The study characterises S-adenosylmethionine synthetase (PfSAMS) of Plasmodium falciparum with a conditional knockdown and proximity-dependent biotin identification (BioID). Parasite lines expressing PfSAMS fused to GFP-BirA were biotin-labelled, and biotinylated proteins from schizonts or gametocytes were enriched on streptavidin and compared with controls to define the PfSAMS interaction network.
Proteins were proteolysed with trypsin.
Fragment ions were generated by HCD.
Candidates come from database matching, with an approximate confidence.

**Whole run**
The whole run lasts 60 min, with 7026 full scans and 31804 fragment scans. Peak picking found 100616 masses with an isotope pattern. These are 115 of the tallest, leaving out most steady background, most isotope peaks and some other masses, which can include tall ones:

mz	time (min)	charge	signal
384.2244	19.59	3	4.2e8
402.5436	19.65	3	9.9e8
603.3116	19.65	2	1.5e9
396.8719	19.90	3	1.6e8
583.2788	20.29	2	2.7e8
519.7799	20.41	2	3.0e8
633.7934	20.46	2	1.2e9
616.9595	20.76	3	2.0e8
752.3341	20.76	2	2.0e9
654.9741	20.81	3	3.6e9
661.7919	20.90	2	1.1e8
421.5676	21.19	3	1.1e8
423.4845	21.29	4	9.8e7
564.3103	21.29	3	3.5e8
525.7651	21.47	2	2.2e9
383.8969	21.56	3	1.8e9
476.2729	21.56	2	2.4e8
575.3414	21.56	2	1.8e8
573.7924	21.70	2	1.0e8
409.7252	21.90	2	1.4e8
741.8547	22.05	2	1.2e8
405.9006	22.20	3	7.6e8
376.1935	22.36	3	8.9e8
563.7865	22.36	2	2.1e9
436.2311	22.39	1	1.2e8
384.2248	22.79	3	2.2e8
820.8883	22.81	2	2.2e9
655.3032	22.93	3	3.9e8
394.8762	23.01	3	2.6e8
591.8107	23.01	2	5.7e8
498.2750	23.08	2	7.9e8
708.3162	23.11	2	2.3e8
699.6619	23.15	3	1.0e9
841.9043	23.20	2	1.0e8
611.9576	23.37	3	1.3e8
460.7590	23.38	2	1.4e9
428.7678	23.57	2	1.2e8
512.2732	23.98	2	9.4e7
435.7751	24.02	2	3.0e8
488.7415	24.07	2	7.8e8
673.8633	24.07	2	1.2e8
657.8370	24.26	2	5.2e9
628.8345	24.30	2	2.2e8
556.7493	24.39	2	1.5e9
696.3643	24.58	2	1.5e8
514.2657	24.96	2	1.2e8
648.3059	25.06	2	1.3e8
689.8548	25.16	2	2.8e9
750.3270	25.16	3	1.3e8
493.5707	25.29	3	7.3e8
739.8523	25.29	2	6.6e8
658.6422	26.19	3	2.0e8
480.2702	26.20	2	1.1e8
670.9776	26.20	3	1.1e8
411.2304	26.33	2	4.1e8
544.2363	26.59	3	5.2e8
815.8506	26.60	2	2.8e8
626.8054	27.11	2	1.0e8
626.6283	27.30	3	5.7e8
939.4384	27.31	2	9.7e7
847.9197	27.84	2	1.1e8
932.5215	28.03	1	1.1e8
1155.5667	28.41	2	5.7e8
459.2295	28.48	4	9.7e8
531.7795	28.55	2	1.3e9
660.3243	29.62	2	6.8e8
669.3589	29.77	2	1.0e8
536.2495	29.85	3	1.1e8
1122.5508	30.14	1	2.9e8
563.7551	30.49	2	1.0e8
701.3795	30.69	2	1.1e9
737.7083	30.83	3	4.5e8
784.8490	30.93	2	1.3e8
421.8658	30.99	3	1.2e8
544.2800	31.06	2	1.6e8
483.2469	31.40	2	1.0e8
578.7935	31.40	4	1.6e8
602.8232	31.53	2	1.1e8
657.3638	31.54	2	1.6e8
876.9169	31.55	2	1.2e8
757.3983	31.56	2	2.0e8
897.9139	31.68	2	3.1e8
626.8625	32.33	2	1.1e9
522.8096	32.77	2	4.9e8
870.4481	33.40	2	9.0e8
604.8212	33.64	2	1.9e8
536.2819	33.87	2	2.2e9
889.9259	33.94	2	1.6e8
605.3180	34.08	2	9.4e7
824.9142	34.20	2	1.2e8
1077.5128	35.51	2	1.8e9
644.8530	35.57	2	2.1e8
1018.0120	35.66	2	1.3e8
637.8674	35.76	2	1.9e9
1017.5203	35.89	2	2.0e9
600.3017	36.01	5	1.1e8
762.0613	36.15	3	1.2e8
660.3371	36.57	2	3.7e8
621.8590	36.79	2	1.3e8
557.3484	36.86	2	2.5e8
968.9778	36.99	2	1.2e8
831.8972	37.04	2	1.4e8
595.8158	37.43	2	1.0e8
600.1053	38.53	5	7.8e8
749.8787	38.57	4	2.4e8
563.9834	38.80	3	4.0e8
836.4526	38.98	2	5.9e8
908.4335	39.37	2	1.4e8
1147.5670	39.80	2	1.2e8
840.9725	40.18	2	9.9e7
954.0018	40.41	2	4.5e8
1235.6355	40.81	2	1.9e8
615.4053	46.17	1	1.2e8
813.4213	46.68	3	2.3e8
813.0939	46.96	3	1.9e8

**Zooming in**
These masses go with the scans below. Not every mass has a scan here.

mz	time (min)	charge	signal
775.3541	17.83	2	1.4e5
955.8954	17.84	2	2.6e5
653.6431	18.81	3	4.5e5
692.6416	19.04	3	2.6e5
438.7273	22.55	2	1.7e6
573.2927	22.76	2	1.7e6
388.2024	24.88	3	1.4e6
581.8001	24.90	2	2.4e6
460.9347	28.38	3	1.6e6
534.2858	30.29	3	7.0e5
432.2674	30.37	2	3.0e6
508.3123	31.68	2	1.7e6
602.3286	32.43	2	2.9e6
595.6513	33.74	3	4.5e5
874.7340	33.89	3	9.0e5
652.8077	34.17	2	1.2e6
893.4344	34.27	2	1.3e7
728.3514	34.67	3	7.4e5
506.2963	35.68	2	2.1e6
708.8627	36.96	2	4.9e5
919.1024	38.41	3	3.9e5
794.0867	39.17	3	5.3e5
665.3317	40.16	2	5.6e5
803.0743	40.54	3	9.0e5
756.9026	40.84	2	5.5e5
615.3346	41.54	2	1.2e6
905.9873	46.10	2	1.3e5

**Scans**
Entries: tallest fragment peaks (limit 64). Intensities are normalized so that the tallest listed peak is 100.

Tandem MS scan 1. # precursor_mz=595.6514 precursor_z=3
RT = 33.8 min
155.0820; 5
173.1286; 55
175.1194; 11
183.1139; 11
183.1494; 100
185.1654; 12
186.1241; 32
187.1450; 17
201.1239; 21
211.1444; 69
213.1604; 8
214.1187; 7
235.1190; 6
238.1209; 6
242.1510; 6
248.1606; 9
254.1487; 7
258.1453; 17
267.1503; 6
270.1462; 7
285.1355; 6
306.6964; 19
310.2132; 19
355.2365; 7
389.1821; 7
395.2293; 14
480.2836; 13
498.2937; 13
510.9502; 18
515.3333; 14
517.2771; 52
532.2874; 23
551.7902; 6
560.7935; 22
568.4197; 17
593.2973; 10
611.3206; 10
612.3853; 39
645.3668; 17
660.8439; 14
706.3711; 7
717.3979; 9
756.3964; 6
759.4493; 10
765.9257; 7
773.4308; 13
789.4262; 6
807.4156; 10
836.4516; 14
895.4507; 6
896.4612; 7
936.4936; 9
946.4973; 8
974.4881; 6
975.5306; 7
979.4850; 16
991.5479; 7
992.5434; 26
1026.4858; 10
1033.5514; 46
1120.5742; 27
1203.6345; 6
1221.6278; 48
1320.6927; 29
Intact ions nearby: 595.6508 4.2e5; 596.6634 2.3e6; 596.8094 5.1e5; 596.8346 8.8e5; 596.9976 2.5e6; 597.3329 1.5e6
Sequence: HPYVAIDTEFPGIVAR
ID confidence: 65%
Alternative assignments: another sequence or form [35%]
Ions assigned: 175.12 (y1), 235.12 (b2), 306.70 (y6²⁺), 515.33 (y5), 612.39 (y6), 759.45 (y7), 1026.49 (b9)

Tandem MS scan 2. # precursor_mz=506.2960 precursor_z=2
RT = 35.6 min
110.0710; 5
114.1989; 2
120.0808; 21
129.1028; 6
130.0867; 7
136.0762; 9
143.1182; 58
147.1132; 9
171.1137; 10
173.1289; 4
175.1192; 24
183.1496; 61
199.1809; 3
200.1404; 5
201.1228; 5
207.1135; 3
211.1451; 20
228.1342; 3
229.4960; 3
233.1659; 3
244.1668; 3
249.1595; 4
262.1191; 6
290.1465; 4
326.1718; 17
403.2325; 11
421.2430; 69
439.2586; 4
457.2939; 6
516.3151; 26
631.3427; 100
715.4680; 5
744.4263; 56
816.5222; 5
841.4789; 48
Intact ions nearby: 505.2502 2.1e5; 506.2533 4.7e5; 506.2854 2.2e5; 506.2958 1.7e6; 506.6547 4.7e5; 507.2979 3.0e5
Sequence: GIPLDLLDR
ID confidence: 85%
Alternative assignments: GIPIDLLDR [15%]
Leucine and isoleucine cannot be told apart here.
Ions assigned for the leading candidate: 143.12 (a2), 171.11 (b2), 175.12 (y1), 183.15 (IP-CO internal), 211.15 (IP internal), 290.15 (y2), 326.17 (PLD internal), 403.23 (y3), 421.24 (y7²⁺), 439.26 (IPLD internal), 516.32 (y4), 631.34 (y5), 744.43 (y6), 841.48 (y7)

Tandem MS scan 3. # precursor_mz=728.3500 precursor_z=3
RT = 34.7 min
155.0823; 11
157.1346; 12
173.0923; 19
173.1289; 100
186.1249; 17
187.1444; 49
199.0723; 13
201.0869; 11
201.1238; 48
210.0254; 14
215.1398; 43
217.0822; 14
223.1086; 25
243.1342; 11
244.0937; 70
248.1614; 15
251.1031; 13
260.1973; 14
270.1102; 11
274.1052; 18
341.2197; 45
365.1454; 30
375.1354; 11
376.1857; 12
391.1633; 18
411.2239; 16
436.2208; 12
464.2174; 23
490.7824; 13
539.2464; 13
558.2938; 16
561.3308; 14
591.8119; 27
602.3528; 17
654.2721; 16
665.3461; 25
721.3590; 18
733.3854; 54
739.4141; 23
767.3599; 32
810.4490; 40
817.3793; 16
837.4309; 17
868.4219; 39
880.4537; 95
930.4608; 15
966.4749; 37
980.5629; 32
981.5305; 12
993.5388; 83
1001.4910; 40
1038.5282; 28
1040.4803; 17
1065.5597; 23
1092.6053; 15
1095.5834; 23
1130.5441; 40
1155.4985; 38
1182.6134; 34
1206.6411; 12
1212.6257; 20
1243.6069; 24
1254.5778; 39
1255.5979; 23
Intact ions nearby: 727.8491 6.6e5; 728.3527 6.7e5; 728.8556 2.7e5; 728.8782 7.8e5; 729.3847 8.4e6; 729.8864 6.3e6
Sequence: no peptide assigned

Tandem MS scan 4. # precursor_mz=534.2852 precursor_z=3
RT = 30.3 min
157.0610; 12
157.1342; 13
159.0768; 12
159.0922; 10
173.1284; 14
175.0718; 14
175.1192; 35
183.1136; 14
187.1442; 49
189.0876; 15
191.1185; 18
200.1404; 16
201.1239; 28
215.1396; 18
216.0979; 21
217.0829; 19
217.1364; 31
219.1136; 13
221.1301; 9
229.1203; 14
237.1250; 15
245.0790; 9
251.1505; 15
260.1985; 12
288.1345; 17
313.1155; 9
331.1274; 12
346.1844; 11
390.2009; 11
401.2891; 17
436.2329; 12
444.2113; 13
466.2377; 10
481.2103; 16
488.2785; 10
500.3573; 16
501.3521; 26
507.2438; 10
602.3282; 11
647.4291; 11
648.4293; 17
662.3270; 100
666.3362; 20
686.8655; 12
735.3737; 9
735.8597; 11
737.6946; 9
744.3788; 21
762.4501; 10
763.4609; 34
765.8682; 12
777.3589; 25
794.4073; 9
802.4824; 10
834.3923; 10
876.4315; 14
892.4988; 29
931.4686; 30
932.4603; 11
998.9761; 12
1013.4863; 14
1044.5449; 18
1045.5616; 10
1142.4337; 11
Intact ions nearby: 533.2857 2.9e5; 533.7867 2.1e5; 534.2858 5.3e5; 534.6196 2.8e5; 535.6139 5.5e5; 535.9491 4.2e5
Sequence: IDTNIIHQYLNEK
ID confidence: 99%
Alternative assignments: none
Ions assigned: 201.12 (a2), 229.12 (b2), 390.20 (y3), 444.21 (b4), 466.24 (y7²⁺), 686.87 (y11²⁺), 735.37 (y12-H2O²⁺), 735.86 (y12-NH3²⁺), 744.38 (y12²⁺), 794.41 (y6), 931.47 (y7), 1044.54 (y8)

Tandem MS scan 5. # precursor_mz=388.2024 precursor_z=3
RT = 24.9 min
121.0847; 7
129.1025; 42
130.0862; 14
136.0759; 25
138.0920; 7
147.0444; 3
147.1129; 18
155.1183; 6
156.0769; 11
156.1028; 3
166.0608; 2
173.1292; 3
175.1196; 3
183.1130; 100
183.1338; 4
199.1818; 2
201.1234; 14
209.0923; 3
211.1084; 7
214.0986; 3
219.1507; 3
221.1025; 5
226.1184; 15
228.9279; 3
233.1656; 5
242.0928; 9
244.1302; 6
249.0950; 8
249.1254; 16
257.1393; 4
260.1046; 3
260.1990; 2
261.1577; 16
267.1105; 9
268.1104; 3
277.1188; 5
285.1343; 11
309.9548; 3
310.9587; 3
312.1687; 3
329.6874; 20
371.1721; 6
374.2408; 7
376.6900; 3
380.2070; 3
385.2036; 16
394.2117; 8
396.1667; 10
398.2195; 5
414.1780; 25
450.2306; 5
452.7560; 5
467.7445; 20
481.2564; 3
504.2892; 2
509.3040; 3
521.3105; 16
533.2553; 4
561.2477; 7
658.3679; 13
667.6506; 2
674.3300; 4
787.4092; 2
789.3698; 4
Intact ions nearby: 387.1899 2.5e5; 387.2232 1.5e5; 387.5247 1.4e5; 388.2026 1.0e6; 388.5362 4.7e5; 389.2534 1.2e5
Sequence: EVFEHFINK
ID confidence: 99%
Alternative assignments: none
Ions assigned: 129.10 (y1-H2O), 130.09 (y1-NH3), 147.11 (y1), 201.12 (a2), 211.11 (b2-H2O), 244.13 (y2-NH3), 261.16 (y2), 329.69 (y5²⁺), 374.24 (y3), 385.20 (y6-H2O²⁺), 394.21 (y6²⁺), 396.17 (FEH-H2O internal), 398.22 (HFI internal), 414.18 (FEH internal), 467.74 (y7²⁺), 504.29 (y4-NH3), 521.31 (y4), 561.25 (FEHF internal), 658.37 (y5), 787.41 (y6), 789.37 (b6)

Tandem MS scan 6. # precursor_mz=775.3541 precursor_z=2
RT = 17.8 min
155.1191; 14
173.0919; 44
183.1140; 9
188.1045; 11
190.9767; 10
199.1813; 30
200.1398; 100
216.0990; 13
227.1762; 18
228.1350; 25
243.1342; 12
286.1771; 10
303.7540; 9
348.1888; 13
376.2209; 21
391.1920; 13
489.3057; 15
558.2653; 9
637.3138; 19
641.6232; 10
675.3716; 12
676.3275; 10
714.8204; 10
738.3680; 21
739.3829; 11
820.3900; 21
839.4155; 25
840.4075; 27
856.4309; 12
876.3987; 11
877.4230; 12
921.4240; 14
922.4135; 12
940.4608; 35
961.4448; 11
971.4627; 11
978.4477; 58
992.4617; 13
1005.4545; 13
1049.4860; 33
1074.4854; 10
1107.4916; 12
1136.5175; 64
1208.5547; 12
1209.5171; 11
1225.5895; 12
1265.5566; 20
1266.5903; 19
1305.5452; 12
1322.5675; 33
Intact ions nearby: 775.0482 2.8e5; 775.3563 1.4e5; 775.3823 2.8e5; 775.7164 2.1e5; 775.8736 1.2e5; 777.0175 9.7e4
Sequence: NINTDDDSGEIGTAK
ID confidence: 99%
Alternative assignments: none
Ions assigned: 200.14 (a2), 228.14 (b2), 376.22 (y4), 489.31 (y5), 675.37 (y7), 877.42 (y9), 992.46 (y10), 1107.49 (y11), 1208.55 (y12), 1305.55 (y13-NH3), 1322.57 (y13)

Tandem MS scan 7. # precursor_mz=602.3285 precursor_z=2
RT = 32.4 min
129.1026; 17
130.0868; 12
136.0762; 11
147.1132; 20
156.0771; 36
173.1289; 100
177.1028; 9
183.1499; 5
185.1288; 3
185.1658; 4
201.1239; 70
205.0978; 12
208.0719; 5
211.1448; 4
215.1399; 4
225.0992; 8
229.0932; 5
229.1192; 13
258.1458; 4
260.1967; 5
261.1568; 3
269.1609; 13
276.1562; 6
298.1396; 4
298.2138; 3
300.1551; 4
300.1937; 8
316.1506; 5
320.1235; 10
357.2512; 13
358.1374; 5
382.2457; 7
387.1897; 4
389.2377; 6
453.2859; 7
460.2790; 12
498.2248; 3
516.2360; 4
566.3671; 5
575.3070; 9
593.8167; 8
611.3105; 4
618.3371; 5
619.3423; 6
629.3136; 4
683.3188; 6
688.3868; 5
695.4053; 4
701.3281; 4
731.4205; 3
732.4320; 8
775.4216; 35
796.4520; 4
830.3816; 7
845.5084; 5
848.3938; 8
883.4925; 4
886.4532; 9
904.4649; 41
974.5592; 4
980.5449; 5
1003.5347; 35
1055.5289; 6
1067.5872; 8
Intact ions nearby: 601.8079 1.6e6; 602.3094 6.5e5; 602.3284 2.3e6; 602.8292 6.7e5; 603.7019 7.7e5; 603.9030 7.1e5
Sequence: SLVESLDALEK
ID confidence: 99%
Alternative assignments: none
Ions assigned: 129.10 (y1-H2O), 130.09 (y1-NH3), 147.11 (y1), 173.13 (a2), 185.13 (AL internal), 201.12 (b2), 229.12 (VE internal), 258.15 (y2-H2O), 276.16 (y2), 298.14 (VES-H2O internal), 300.16 (LDA internal), 300.19 (b3), 316.15 (VES internal), 387.19 (SLDA internal), 389.24 (y3), 460.28 (y4), 575.31 (y5), 593.82 (parent-NH3²⁺), 688.39 (y6), 775.42 (y7), 886.45 (y8-H2O), 904.46 (y8), 1003.53 (y9)

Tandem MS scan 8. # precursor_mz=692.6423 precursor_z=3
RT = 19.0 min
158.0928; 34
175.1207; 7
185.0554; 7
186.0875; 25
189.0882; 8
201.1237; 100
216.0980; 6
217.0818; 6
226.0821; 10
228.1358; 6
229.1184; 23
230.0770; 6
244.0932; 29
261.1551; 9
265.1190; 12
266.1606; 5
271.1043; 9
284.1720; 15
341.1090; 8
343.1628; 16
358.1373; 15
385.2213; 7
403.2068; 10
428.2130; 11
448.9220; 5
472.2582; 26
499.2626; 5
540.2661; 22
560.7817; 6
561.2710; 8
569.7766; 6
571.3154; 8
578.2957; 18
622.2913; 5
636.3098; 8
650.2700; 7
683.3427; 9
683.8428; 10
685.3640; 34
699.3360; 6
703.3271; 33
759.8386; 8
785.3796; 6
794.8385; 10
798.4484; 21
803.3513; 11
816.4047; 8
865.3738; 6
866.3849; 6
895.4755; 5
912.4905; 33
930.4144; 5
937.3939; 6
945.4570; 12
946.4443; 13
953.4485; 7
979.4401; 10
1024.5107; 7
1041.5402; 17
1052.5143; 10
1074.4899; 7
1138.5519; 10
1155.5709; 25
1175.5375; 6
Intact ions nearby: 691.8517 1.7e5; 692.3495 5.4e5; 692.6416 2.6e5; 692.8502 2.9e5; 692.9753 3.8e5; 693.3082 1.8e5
Sequence: NAGDLSNDNTEEIYHNNR
ID confidence: 99%
Alternative assignments: none
Ions assigned: 158.09 (a2), 175.12 (y1), 186.09 (b2), 226.08 (b3-NH3), 244.09 (AGD internal), 341.11 (b4-NH3), 358.14 (b4), 403.21 (y3), 540.27 (y4), 703.33 (y5), 759.84 (y12²⁺), 794.84 (y13-NH3²⁺), 803.35 (y13²⁺), 816.40 (y6), 937.39 (y16-NH3²⁺), 945.46 (y7), 1074.49 (y8), 1175.54 (y9)

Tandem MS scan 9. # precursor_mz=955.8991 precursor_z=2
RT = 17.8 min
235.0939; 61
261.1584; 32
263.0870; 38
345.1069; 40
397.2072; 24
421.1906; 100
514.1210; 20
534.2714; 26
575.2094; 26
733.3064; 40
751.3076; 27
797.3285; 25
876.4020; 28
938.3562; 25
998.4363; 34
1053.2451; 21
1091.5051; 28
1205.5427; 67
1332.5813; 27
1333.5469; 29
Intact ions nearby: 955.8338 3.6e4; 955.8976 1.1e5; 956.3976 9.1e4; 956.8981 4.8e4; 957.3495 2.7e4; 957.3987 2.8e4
Sequence: MMNDDVNNTNNNIC(cam)NK
ID confidence: 90%
Alternative assignments: none
Ions assigned: 235.09 (a2), 261.16 (y2), 263.09 (b2), 345.11 (NDD internal), 421.19 (y3), 534.27 (y4), 876.40 (y7), 1091.51 (y9), 1205.54 (y10)

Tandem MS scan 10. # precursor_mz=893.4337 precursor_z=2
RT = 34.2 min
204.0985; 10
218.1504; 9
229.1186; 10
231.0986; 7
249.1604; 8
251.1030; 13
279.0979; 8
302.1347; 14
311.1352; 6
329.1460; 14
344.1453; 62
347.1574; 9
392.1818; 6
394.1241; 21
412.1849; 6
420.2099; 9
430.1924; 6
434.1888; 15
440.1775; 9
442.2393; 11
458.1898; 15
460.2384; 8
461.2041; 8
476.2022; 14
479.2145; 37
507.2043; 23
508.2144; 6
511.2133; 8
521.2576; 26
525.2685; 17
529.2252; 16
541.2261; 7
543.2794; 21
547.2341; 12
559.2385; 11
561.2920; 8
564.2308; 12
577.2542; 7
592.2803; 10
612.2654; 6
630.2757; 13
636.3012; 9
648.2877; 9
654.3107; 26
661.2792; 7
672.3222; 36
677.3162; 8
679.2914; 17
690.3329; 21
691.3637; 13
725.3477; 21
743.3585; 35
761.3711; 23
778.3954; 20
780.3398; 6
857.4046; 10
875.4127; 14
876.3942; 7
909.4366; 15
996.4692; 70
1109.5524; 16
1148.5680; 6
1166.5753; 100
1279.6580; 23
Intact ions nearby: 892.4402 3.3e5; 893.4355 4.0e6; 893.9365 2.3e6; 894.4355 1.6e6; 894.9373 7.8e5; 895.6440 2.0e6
Sequence: IDDYIGISMSGITSDAK
ID confidence: 99%
Alternative assignments: none
Ions assigned: 218.15 (y2), 229.12 (b2), 251.10 (DY-CO internal), 279.10 (DY internal), 344.15 (b3), 392.18 (DYI internal), 394.12 (DDY internal), 420.21 (y4), 479.21 (a4), 507.20 (b4), 521.26 (y5), 677.32 (b6), 691.36 (y7), 761.37 (y8-NH3), 778.40 (y8), 909.44 (y9), 996.47 (y10), 1109.55 (y11), 1148.57 (y12-H2O), 1166.58 (y12), 1279.66 (y13)

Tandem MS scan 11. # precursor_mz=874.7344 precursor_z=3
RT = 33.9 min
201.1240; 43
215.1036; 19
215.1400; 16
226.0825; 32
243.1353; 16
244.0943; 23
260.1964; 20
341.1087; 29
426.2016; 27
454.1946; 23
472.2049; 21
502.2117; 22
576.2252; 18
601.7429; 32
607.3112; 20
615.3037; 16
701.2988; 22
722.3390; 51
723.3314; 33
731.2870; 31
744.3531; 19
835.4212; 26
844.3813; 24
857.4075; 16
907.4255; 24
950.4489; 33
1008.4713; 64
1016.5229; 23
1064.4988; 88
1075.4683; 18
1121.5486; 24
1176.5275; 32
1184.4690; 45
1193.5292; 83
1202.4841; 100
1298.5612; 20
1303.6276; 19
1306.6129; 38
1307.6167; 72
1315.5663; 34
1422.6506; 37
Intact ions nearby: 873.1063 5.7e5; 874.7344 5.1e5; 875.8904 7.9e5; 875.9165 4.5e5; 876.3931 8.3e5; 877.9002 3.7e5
Sequence: ENDINDKEEDILENDIDSEMLK at M+1
ID confidence: 99%
Alternative assignments: none
Ions assigned: 215.14 (LE-CO internal), 226.08 (b2-H2O), 243.14 (LE internal), 244.09 (b2), 260.20 (y2), 341.11 (b3-H2O), 454.19 (b4-H2O), 472.20 (b4), 502.21 (DKEE internal), 601.74 (b10²⁺), 607.31 (y5), 722.34 (y6), 835.42 (y7), 950.45 (y8), 1064.50 (y9), 1184.47 (b10-H2O), 1193.53 (y10), 1202.48 (b10), 1306.61 (y11), 1307.62 (y11+i), 1315.57 (b11)

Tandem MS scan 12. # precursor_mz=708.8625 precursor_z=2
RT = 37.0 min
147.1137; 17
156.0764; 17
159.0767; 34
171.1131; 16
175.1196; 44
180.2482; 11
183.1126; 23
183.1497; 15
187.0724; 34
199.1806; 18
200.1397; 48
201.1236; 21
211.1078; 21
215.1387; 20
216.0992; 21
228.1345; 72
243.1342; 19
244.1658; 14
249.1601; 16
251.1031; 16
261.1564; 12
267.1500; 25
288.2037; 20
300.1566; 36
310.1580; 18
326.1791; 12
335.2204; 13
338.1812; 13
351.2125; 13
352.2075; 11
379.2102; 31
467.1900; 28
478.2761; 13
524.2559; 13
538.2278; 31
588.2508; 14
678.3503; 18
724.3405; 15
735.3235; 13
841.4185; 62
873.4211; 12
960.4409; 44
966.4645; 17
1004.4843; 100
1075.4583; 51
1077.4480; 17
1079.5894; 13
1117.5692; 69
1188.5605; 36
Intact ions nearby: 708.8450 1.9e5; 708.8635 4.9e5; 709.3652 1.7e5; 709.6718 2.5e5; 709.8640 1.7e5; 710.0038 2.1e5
Sequence: DAILYYNEFLR
ID confidence: 99%
Alternative assignments: none
Ions assigned: 159.08 (a2), 175.12 (y1), 187.07 (b2), 288.20 (y2), 300.16 (b3), 678.35 (y5), 841.42 (y6), 1004.48 (y7), 1117.57 (y8)

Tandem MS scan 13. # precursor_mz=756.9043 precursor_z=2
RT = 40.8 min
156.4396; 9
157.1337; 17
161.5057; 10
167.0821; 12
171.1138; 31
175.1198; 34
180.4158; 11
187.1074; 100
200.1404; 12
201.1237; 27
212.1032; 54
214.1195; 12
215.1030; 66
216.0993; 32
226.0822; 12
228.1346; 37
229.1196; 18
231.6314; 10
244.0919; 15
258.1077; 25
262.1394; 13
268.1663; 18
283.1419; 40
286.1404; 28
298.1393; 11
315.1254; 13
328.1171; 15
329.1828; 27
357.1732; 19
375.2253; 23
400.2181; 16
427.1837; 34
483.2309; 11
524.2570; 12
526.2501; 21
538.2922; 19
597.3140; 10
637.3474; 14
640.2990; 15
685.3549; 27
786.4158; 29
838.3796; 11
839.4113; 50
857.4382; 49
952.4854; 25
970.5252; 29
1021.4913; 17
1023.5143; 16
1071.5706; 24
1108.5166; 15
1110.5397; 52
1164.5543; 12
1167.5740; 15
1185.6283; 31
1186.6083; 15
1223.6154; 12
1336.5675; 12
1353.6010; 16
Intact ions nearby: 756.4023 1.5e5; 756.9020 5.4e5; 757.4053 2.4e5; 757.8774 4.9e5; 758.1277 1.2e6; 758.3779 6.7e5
Sequence: DVINTLATFYIDK
ID confidence: 99%
Alternative assignments: none
Ions assigned: 187.11 (a2), 215.10 (b2), 262.14 (y2), 329.18 (INT internal), 375.23 (y3), 400.22 (NTLA internal), 526.25 (b5-NH3), 538.29 (y4), 685.35 (y5), 786.42 (y6), 857.44 (y7), 970.53 (y8), 1071.57 (y9), 1185.63 (y10)

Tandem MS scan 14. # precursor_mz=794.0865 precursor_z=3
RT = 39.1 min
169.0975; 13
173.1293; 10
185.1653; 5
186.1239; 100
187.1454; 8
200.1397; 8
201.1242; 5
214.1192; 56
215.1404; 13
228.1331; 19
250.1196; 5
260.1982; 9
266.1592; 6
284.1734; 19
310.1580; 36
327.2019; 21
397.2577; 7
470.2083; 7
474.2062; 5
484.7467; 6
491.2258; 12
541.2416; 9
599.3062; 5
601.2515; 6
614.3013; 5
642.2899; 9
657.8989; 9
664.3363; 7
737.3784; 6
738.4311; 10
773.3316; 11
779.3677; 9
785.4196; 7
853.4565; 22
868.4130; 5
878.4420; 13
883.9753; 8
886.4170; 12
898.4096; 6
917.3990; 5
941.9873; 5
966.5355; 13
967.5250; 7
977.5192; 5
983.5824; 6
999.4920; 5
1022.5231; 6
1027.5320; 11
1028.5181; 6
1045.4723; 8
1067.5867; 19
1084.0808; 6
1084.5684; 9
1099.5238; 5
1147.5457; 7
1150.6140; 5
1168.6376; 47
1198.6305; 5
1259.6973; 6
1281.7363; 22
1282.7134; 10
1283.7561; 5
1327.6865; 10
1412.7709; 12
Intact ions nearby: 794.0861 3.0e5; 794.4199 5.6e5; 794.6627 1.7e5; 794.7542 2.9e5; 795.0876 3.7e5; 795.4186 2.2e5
Sequence: NVITADK(bio)MITTLDNNIIHK
ID confidence: 90%
Alternative assignments: none
Ions assigned: 186.12 (a2), 187.15 (IT-CO internal), 200.14 (NI-CO internal), 214.12 (b2), 215.14 (IT internal), 228.13 (NI internal), 284.17 (y2), 327.20 (b3), 397.26 (y3), 470.21 (DK(bio) internal), 484.75 (b7²⁺), 599.31 (K(bio)MI internal), 601.25 (DK(bio)M internal), 642.29 (TADK(bio) internal), 738.43 (y6), 853.46 (y7), 883.98 (y13²⁺), 966.54 (y8), 1027.53 (y16²⁺), 1067.59 (y9), 1084.08 (y17²⁺), 1099.52 (b8), 1150.61 (y10-H2O), 1168.64 (y10), 1281.74 (y11), 1412.77 (y12)

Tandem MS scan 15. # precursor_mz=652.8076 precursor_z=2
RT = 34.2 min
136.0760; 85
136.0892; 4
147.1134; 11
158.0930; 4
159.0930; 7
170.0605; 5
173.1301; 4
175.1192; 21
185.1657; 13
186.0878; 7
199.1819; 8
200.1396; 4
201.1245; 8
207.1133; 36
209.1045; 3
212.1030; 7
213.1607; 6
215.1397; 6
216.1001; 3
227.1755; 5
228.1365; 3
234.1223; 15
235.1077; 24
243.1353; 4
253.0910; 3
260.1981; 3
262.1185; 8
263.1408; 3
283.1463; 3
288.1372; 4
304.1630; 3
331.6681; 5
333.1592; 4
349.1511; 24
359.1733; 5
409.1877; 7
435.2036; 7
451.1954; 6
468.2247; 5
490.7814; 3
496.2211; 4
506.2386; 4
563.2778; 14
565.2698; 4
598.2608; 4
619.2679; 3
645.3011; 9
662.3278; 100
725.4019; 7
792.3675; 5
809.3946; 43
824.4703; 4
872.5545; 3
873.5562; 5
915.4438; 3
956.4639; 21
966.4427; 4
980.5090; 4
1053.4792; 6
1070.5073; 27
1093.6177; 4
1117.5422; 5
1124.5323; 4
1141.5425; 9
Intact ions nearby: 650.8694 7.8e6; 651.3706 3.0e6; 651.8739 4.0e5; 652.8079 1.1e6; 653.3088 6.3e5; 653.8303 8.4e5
Sequence: YANFFPNFER
ID confidence: 99%
Alternative assignments: none
Ions assigned: 136.08 (immonium Y), 158.09 (y1-NH3), 175.12 (y1), 186.09 (AN internal), 207.11 (a2), 212.10 (PN internal), 234.12 (NF-CO internal), 235.11 (b2), 262.12 (NF internal), 304.16 (y2), 331.67 (y5²⁺), 349.15 (b3), 359.17 (FPN internal), 409.19 (NFF internal), 468.22 (a4), 496.22 (b4), 506.24 (NFFP internal), 565.27 (y4), 645.30 (y5-NH3), 662.33 (y5), 792.37 (y6-NH3), 809.39 (y6), 956.46 (y7), 1053.48 (y8-NH3), 1070.51 (y8), 1141.54 (y9)

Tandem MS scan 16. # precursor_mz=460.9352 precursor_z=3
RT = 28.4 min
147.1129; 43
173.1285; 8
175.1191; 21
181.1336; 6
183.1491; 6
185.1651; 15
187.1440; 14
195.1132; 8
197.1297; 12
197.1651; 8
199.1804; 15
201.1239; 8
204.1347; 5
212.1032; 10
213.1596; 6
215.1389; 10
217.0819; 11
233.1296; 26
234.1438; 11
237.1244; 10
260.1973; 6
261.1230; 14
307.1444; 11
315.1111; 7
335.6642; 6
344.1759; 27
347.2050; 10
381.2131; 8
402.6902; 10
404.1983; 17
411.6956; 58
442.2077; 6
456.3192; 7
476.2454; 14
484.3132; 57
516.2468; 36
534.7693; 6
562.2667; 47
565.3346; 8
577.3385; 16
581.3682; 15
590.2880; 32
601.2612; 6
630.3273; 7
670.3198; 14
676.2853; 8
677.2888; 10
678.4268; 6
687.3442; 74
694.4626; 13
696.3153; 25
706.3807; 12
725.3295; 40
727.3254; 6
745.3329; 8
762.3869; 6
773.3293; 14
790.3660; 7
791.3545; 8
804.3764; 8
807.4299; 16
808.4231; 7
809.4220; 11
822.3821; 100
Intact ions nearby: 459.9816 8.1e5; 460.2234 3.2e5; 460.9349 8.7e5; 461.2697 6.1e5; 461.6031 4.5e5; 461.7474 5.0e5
Sequence: KIEIPLPNETAR
ID confidence: 99%
Alternative assignments: none
Ions assigned: 175.12 (y1), 234.14 (b4-NH3²⁺), 335.66 (y6-NH3²⁺), 344.18 (y6²⁺), 347.21 (y3), 456.32 (a4), 476.25 (y4), 484.31 (b4), 581.37 (b5), 590.29 (y5), 670.32 (y6-NH3), 687.34 (y6), 694.46 (b6)

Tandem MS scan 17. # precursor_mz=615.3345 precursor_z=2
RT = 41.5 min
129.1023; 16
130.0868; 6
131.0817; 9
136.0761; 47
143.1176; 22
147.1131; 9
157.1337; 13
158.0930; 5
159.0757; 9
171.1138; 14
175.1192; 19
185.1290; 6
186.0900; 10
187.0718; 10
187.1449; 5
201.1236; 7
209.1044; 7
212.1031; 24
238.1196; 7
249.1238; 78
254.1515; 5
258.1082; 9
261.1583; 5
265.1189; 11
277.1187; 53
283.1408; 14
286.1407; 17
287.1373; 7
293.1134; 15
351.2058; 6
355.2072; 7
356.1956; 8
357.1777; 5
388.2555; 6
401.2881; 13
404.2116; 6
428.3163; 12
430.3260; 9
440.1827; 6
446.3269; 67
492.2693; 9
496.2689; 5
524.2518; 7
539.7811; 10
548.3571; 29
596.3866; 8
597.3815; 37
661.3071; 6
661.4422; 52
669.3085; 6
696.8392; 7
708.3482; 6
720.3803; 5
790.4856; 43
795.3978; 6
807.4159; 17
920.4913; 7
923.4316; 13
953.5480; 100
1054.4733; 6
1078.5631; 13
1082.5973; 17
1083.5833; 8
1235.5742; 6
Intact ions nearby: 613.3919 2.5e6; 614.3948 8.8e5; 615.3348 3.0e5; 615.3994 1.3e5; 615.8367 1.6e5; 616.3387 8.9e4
Sequence: FEYELFLLR
ID confidence: 99%
Alternative assignments: none
Ions assigned: 136.08 (immonium Y), 158.09 (y1-NH3), 175.12 (y1), 249.12 (a2), 261.16 (LF internal), 265.12 (EY-CO internal), 277.12 (b2), 293.11 (EY internal), 401.29 (y3), 440.18 (b3), 548.36 (y4), 661.44 (y5), 790.49 (y6), 953.55 (y7), 1082.60 (y8)

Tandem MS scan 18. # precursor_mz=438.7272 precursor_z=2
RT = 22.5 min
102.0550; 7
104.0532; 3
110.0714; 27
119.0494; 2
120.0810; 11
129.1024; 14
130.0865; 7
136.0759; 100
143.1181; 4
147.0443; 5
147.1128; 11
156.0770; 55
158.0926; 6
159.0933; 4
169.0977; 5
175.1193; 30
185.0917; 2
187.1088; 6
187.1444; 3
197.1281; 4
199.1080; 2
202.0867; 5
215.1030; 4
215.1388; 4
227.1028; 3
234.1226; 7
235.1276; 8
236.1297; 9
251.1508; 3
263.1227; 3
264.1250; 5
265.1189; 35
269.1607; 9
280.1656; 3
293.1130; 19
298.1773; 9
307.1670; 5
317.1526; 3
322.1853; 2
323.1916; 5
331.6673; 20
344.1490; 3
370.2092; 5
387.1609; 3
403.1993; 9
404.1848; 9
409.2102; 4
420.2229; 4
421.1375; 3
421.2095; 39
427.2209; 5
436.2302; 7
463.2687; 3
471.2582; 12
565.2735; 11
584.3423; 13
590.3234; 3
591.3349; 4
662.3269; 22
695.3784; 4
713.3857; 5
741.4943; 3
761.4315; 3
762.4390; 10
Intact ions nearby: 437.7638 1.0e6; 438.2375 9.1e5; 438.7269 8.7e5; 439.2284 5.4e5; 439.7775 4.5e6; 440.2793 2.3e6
Sequence: YEITTIH
ID confidence: 99%
Alternative assignments: none
Ions assigned: 102.06 (immonium E), 110.07 (immonium H), 136.08 (immonium Y), 156.08 (y1), 187.14 (IT-CO internal), 197.13 (IT-H2O internal), 215.14 (IT internal), 236.13 (y4²⁺), 251.15 (y2-H2O), 265.12 (a2), 269.16 (y2), 293.11 (b2), 370.21 (y3), 471.26 (y4), 584.34 (y5), 695.38 (y6-H2O), 713.39 (y6)

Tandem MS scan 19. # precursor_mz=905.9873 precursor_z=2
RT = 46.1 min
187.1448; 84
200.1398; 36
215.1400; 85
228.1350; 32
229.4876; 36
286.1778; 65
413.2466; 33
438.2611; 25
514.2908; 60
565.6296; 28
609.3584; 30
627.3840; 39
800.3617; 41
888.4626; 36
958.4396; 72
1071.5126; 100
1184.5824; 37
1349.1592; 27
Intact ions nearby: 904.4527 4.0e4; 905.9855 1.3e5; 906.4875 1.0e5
Sequence: TLALDLILSAYNDNFK
ID confidence: 90%
Alternative assignments: none
Ions assigned: 187.14 (a2), 215.14 (b2), 286.18 (b3), 514.29 (b5), 609.36 (b6-H2O), 800.36 (y6), 958.44 (y8), 1071.51 (y9)

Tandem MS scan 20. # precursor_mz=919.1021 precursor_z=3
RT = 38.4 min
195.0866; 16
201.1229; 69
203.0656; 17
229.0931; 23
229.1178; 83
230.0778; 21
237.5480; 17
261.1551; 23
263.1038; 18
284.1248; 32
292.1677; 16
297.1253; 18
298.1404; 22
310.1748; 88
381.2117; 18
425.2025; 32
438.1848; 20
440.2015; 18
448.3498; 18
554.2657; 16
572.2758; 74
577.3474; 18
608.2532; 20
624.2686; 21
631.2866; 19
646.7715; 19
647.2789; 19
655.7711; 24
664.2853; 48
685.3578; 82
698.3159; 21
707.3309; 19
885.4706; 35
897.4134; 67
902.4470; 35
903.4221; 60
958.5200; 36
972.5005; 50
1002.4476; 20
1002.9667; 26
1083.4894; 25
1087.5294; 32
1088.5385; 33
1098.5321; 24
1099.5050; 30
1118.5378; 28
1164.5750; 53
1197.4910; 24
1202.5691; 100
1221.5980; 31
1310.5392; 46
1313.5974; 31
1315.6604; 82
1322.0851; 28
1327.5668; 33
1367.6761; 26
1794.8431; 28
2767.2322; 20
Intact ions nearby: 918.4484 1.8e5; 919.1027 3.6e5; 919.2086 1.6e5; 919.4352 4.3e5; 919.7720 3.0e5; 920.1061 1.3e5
Sequence: IDNNDNYIHNNIIDDSSILFDYK
ID confidence: 99%
Alternative assignments: none
Ions assigned: 201.12 (a2), 203.07 (DS internal), 229.09 (NN internal), 229.12 (b2), 230.08 (DN internal), 263.10 (FD internal), 292.17 (y2-H2O), 310.17 (y2), 425.20 (y3), 554.27 (y4-H2O), 572.28 (y4), 655.77 (b11-NH3²⁺), 664.29 (b11²⁺), 685.36 (y5), 885.47 (y7), 972.50 (y8), 1087.53 (y9), 1088.54 (y9+i), 1202.57 (y10), 1310.54 (b11-NH3), 1327.57 (b11)

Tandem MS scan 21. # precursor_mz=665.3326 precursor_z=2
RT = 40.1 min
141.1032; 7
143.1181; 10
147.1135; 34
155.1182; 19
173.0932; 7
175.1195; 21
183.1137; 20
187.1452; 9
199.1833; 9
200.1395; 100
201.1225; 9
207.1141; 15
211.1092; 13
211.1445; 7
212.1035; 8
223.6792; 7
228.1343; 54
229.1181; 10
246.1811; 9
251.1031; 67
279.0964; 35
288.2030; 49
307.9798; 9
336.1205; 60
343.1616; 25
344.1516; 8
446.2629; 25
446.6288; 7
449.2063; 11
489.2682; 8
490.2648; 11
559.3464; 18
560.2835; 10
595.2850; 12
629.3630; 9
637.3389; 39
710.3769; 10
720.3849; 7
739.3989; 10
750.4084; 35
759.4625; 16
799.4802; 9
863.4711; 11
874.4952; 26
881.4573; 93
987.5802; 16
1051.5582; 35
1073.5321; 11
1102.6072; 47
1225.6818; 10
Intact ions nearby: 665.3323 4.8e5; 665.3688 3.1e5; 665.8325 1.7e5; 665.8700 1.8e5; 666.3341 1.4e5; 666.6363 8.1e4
Sequence: DYGIMIFSDIR
ID confidence: 99%
Alternative assignments: none
Ions assigned: 175.12 (y1), 201.12 (DI-CO internal), 229.12 (DI internal), 251.10 (a2), 279.10 (b2), 288.20 (y2), 336.12 (b3), 449.21 (b4), 489.27 (y8-NH3²⁺), 490.26 (y4), 637.34 (y5), 750.41 (y6), 881.46 (y7), 1051.56 (y9)
Another precursor seems to contribute: NLDLDSIIAEVK/2 at m/z 665.37, with 147.11 (y1), 228.13 (b2), 246.18 (y2), 343.16 (b3), 446.26 (y4), 559.35 (y5), 759.46 (y7), 874.50 (y8), 987.58 (y9), 1102.61 (y10)

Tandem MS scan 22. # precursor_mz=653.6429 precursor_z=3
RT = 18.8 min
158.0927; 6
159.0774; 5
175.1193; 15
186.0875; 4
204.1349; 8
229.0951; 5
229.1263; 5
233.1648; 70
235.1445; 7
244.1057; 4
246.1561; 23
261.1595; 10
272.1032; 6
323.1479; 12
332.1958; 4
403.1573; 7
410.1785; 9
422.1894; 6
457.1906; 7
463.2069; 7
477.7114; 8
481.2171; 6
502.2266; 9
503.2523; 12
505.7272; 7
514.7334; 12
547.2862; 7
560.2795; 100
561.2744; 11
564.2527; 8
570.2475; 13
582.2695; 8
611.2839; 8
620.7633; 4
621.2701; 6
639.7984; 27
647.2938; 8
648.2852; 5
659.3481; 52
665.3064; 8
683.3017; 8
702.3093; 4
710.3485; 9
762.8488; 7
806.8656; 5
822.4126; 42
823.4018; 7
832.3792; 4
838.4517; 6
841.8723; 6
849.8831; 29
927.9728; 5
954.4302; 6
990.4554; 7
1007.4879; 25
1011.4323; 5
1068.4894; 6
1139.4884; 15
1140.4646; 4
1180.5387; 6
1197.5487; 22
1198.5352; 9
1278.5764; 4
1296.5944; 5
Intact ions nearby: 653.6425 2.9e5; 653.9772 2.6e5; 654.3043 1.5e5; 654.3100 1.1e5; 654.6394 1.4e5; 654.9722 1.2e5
Sequence: FISSNNVEDDKYTNQGK
ID confidence: 99%
Alternative assignments: none
Ions assigned: 204.13 (y2), 233.16 (a2), 261.16 (b2), 332.20 (y3), 403.16 (SSNN internal), 547.29 (y5), 639.80 (y11-H2O²⁺), 710.35 (y6), 762.85 (y13²⁺), 838.45 (y7), 849.88 (y15²⁺), 1068.49 (y9), 1197.55 (y10), 1278.58 (y11-H2O), 1296.59 (y11)

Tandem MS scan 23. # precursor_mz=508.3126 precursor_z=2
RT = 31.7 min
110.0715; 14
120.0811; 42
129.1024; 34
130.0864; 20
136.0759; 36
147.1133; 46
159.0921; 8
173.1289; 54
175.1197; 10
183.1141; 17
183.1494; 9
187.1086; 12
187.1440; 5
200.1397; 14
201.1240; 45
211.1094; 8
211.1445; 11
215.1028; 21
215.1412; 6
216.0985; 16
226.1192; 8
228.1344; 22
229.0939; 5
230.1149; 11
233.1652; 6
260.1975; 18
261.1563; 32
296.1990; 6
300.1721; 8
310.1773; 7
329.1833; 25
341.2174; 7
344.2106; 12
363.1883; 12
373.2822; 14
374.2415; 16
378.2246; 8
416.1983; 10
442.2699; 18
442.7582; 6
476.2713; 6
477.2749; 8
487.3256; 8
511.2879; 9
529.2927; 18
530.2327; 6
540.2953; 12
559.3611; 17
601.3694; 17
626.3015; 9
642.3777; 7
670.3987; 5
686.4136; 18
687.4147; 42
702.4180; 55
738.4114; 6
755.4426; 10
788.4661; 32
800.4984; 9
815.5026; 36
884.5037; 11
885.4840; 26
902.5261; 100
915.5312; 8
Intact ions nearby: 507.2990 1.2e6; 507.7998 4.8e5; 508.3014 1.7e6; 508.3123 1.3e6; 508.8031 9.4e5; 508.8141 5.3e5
Sequence: ISITNLINK
ID confidence: 99%
Alternative assignments: none
Ions assigned: 129.10 (y1-H2O), 130.09 (y1-NH3), 147.11 (y1), 173.13 (a2), 183.11 (b2-H2O), 187.14 (IT-CO internal), 200.14 (NL-CO internal), 201.12 (b2), 215.14 (IT internal), 216.10 (TN internal), 228.13 (NL internal), 261.16 (y2), 296.20 (b3-H2O), 329.18 (ITN internal), 341.22 (NLI internal), 374.24 (y3), 442.27 (ITNL internal), 487.33 (y4), 511.29 (b5-H2O), 601.37 (y5), 642.38 (b6), 702.42 (y6), 815.50 (y7), 902.53 (y8)

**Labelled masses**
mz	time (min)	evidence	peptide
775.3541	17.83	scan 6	NINTDDDSGEIGTAK
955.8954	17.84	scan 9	MMNDDVNNTNNNIC(cam)NK
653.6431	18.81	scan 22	FISSNNVEDDKYTNQGK
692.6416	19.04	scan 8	NAGDLSNDNTEEIYHNNR
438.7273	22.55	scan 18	YEITTIH
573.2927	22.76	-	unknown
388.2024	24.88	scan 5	EVFEHFINK
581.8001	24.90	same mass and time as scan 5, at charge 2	EVFEHFINK
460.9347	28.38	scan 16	KIEIPLPNETAR
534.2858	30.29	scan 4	IDTNIIHQYLNEK
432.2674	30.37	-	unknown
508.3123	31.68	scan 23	ISITNLINK
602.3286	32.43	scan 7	SLVESLDALEK
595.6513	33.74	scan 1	HPYVAIDTEFPGIVAR (uncertain)
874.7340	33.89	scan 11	ENDINDKEEDILENDIDSEMLK at M+1
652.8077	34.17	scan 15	YANFFPNFER
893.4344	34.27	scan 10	IDDYIGISMSGITSDAK
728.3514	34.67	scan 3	unknown
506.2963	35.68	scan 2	GIPLDLLDR
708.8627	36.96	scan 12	DAILYYNEFLR
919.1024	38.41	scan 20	IDNNDNYIHNNIIDDSSILFDYK
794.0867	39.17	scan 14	NVITADK(bio)MITTLDNNIIHK
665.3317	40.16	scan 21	DYGIMIFSDIR
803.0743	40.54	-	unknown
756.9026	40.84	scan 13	DVINTLATFYIDK
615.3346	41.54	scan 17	FEYELFLLR
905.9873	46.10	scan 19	TLALDLILSAYNDNFK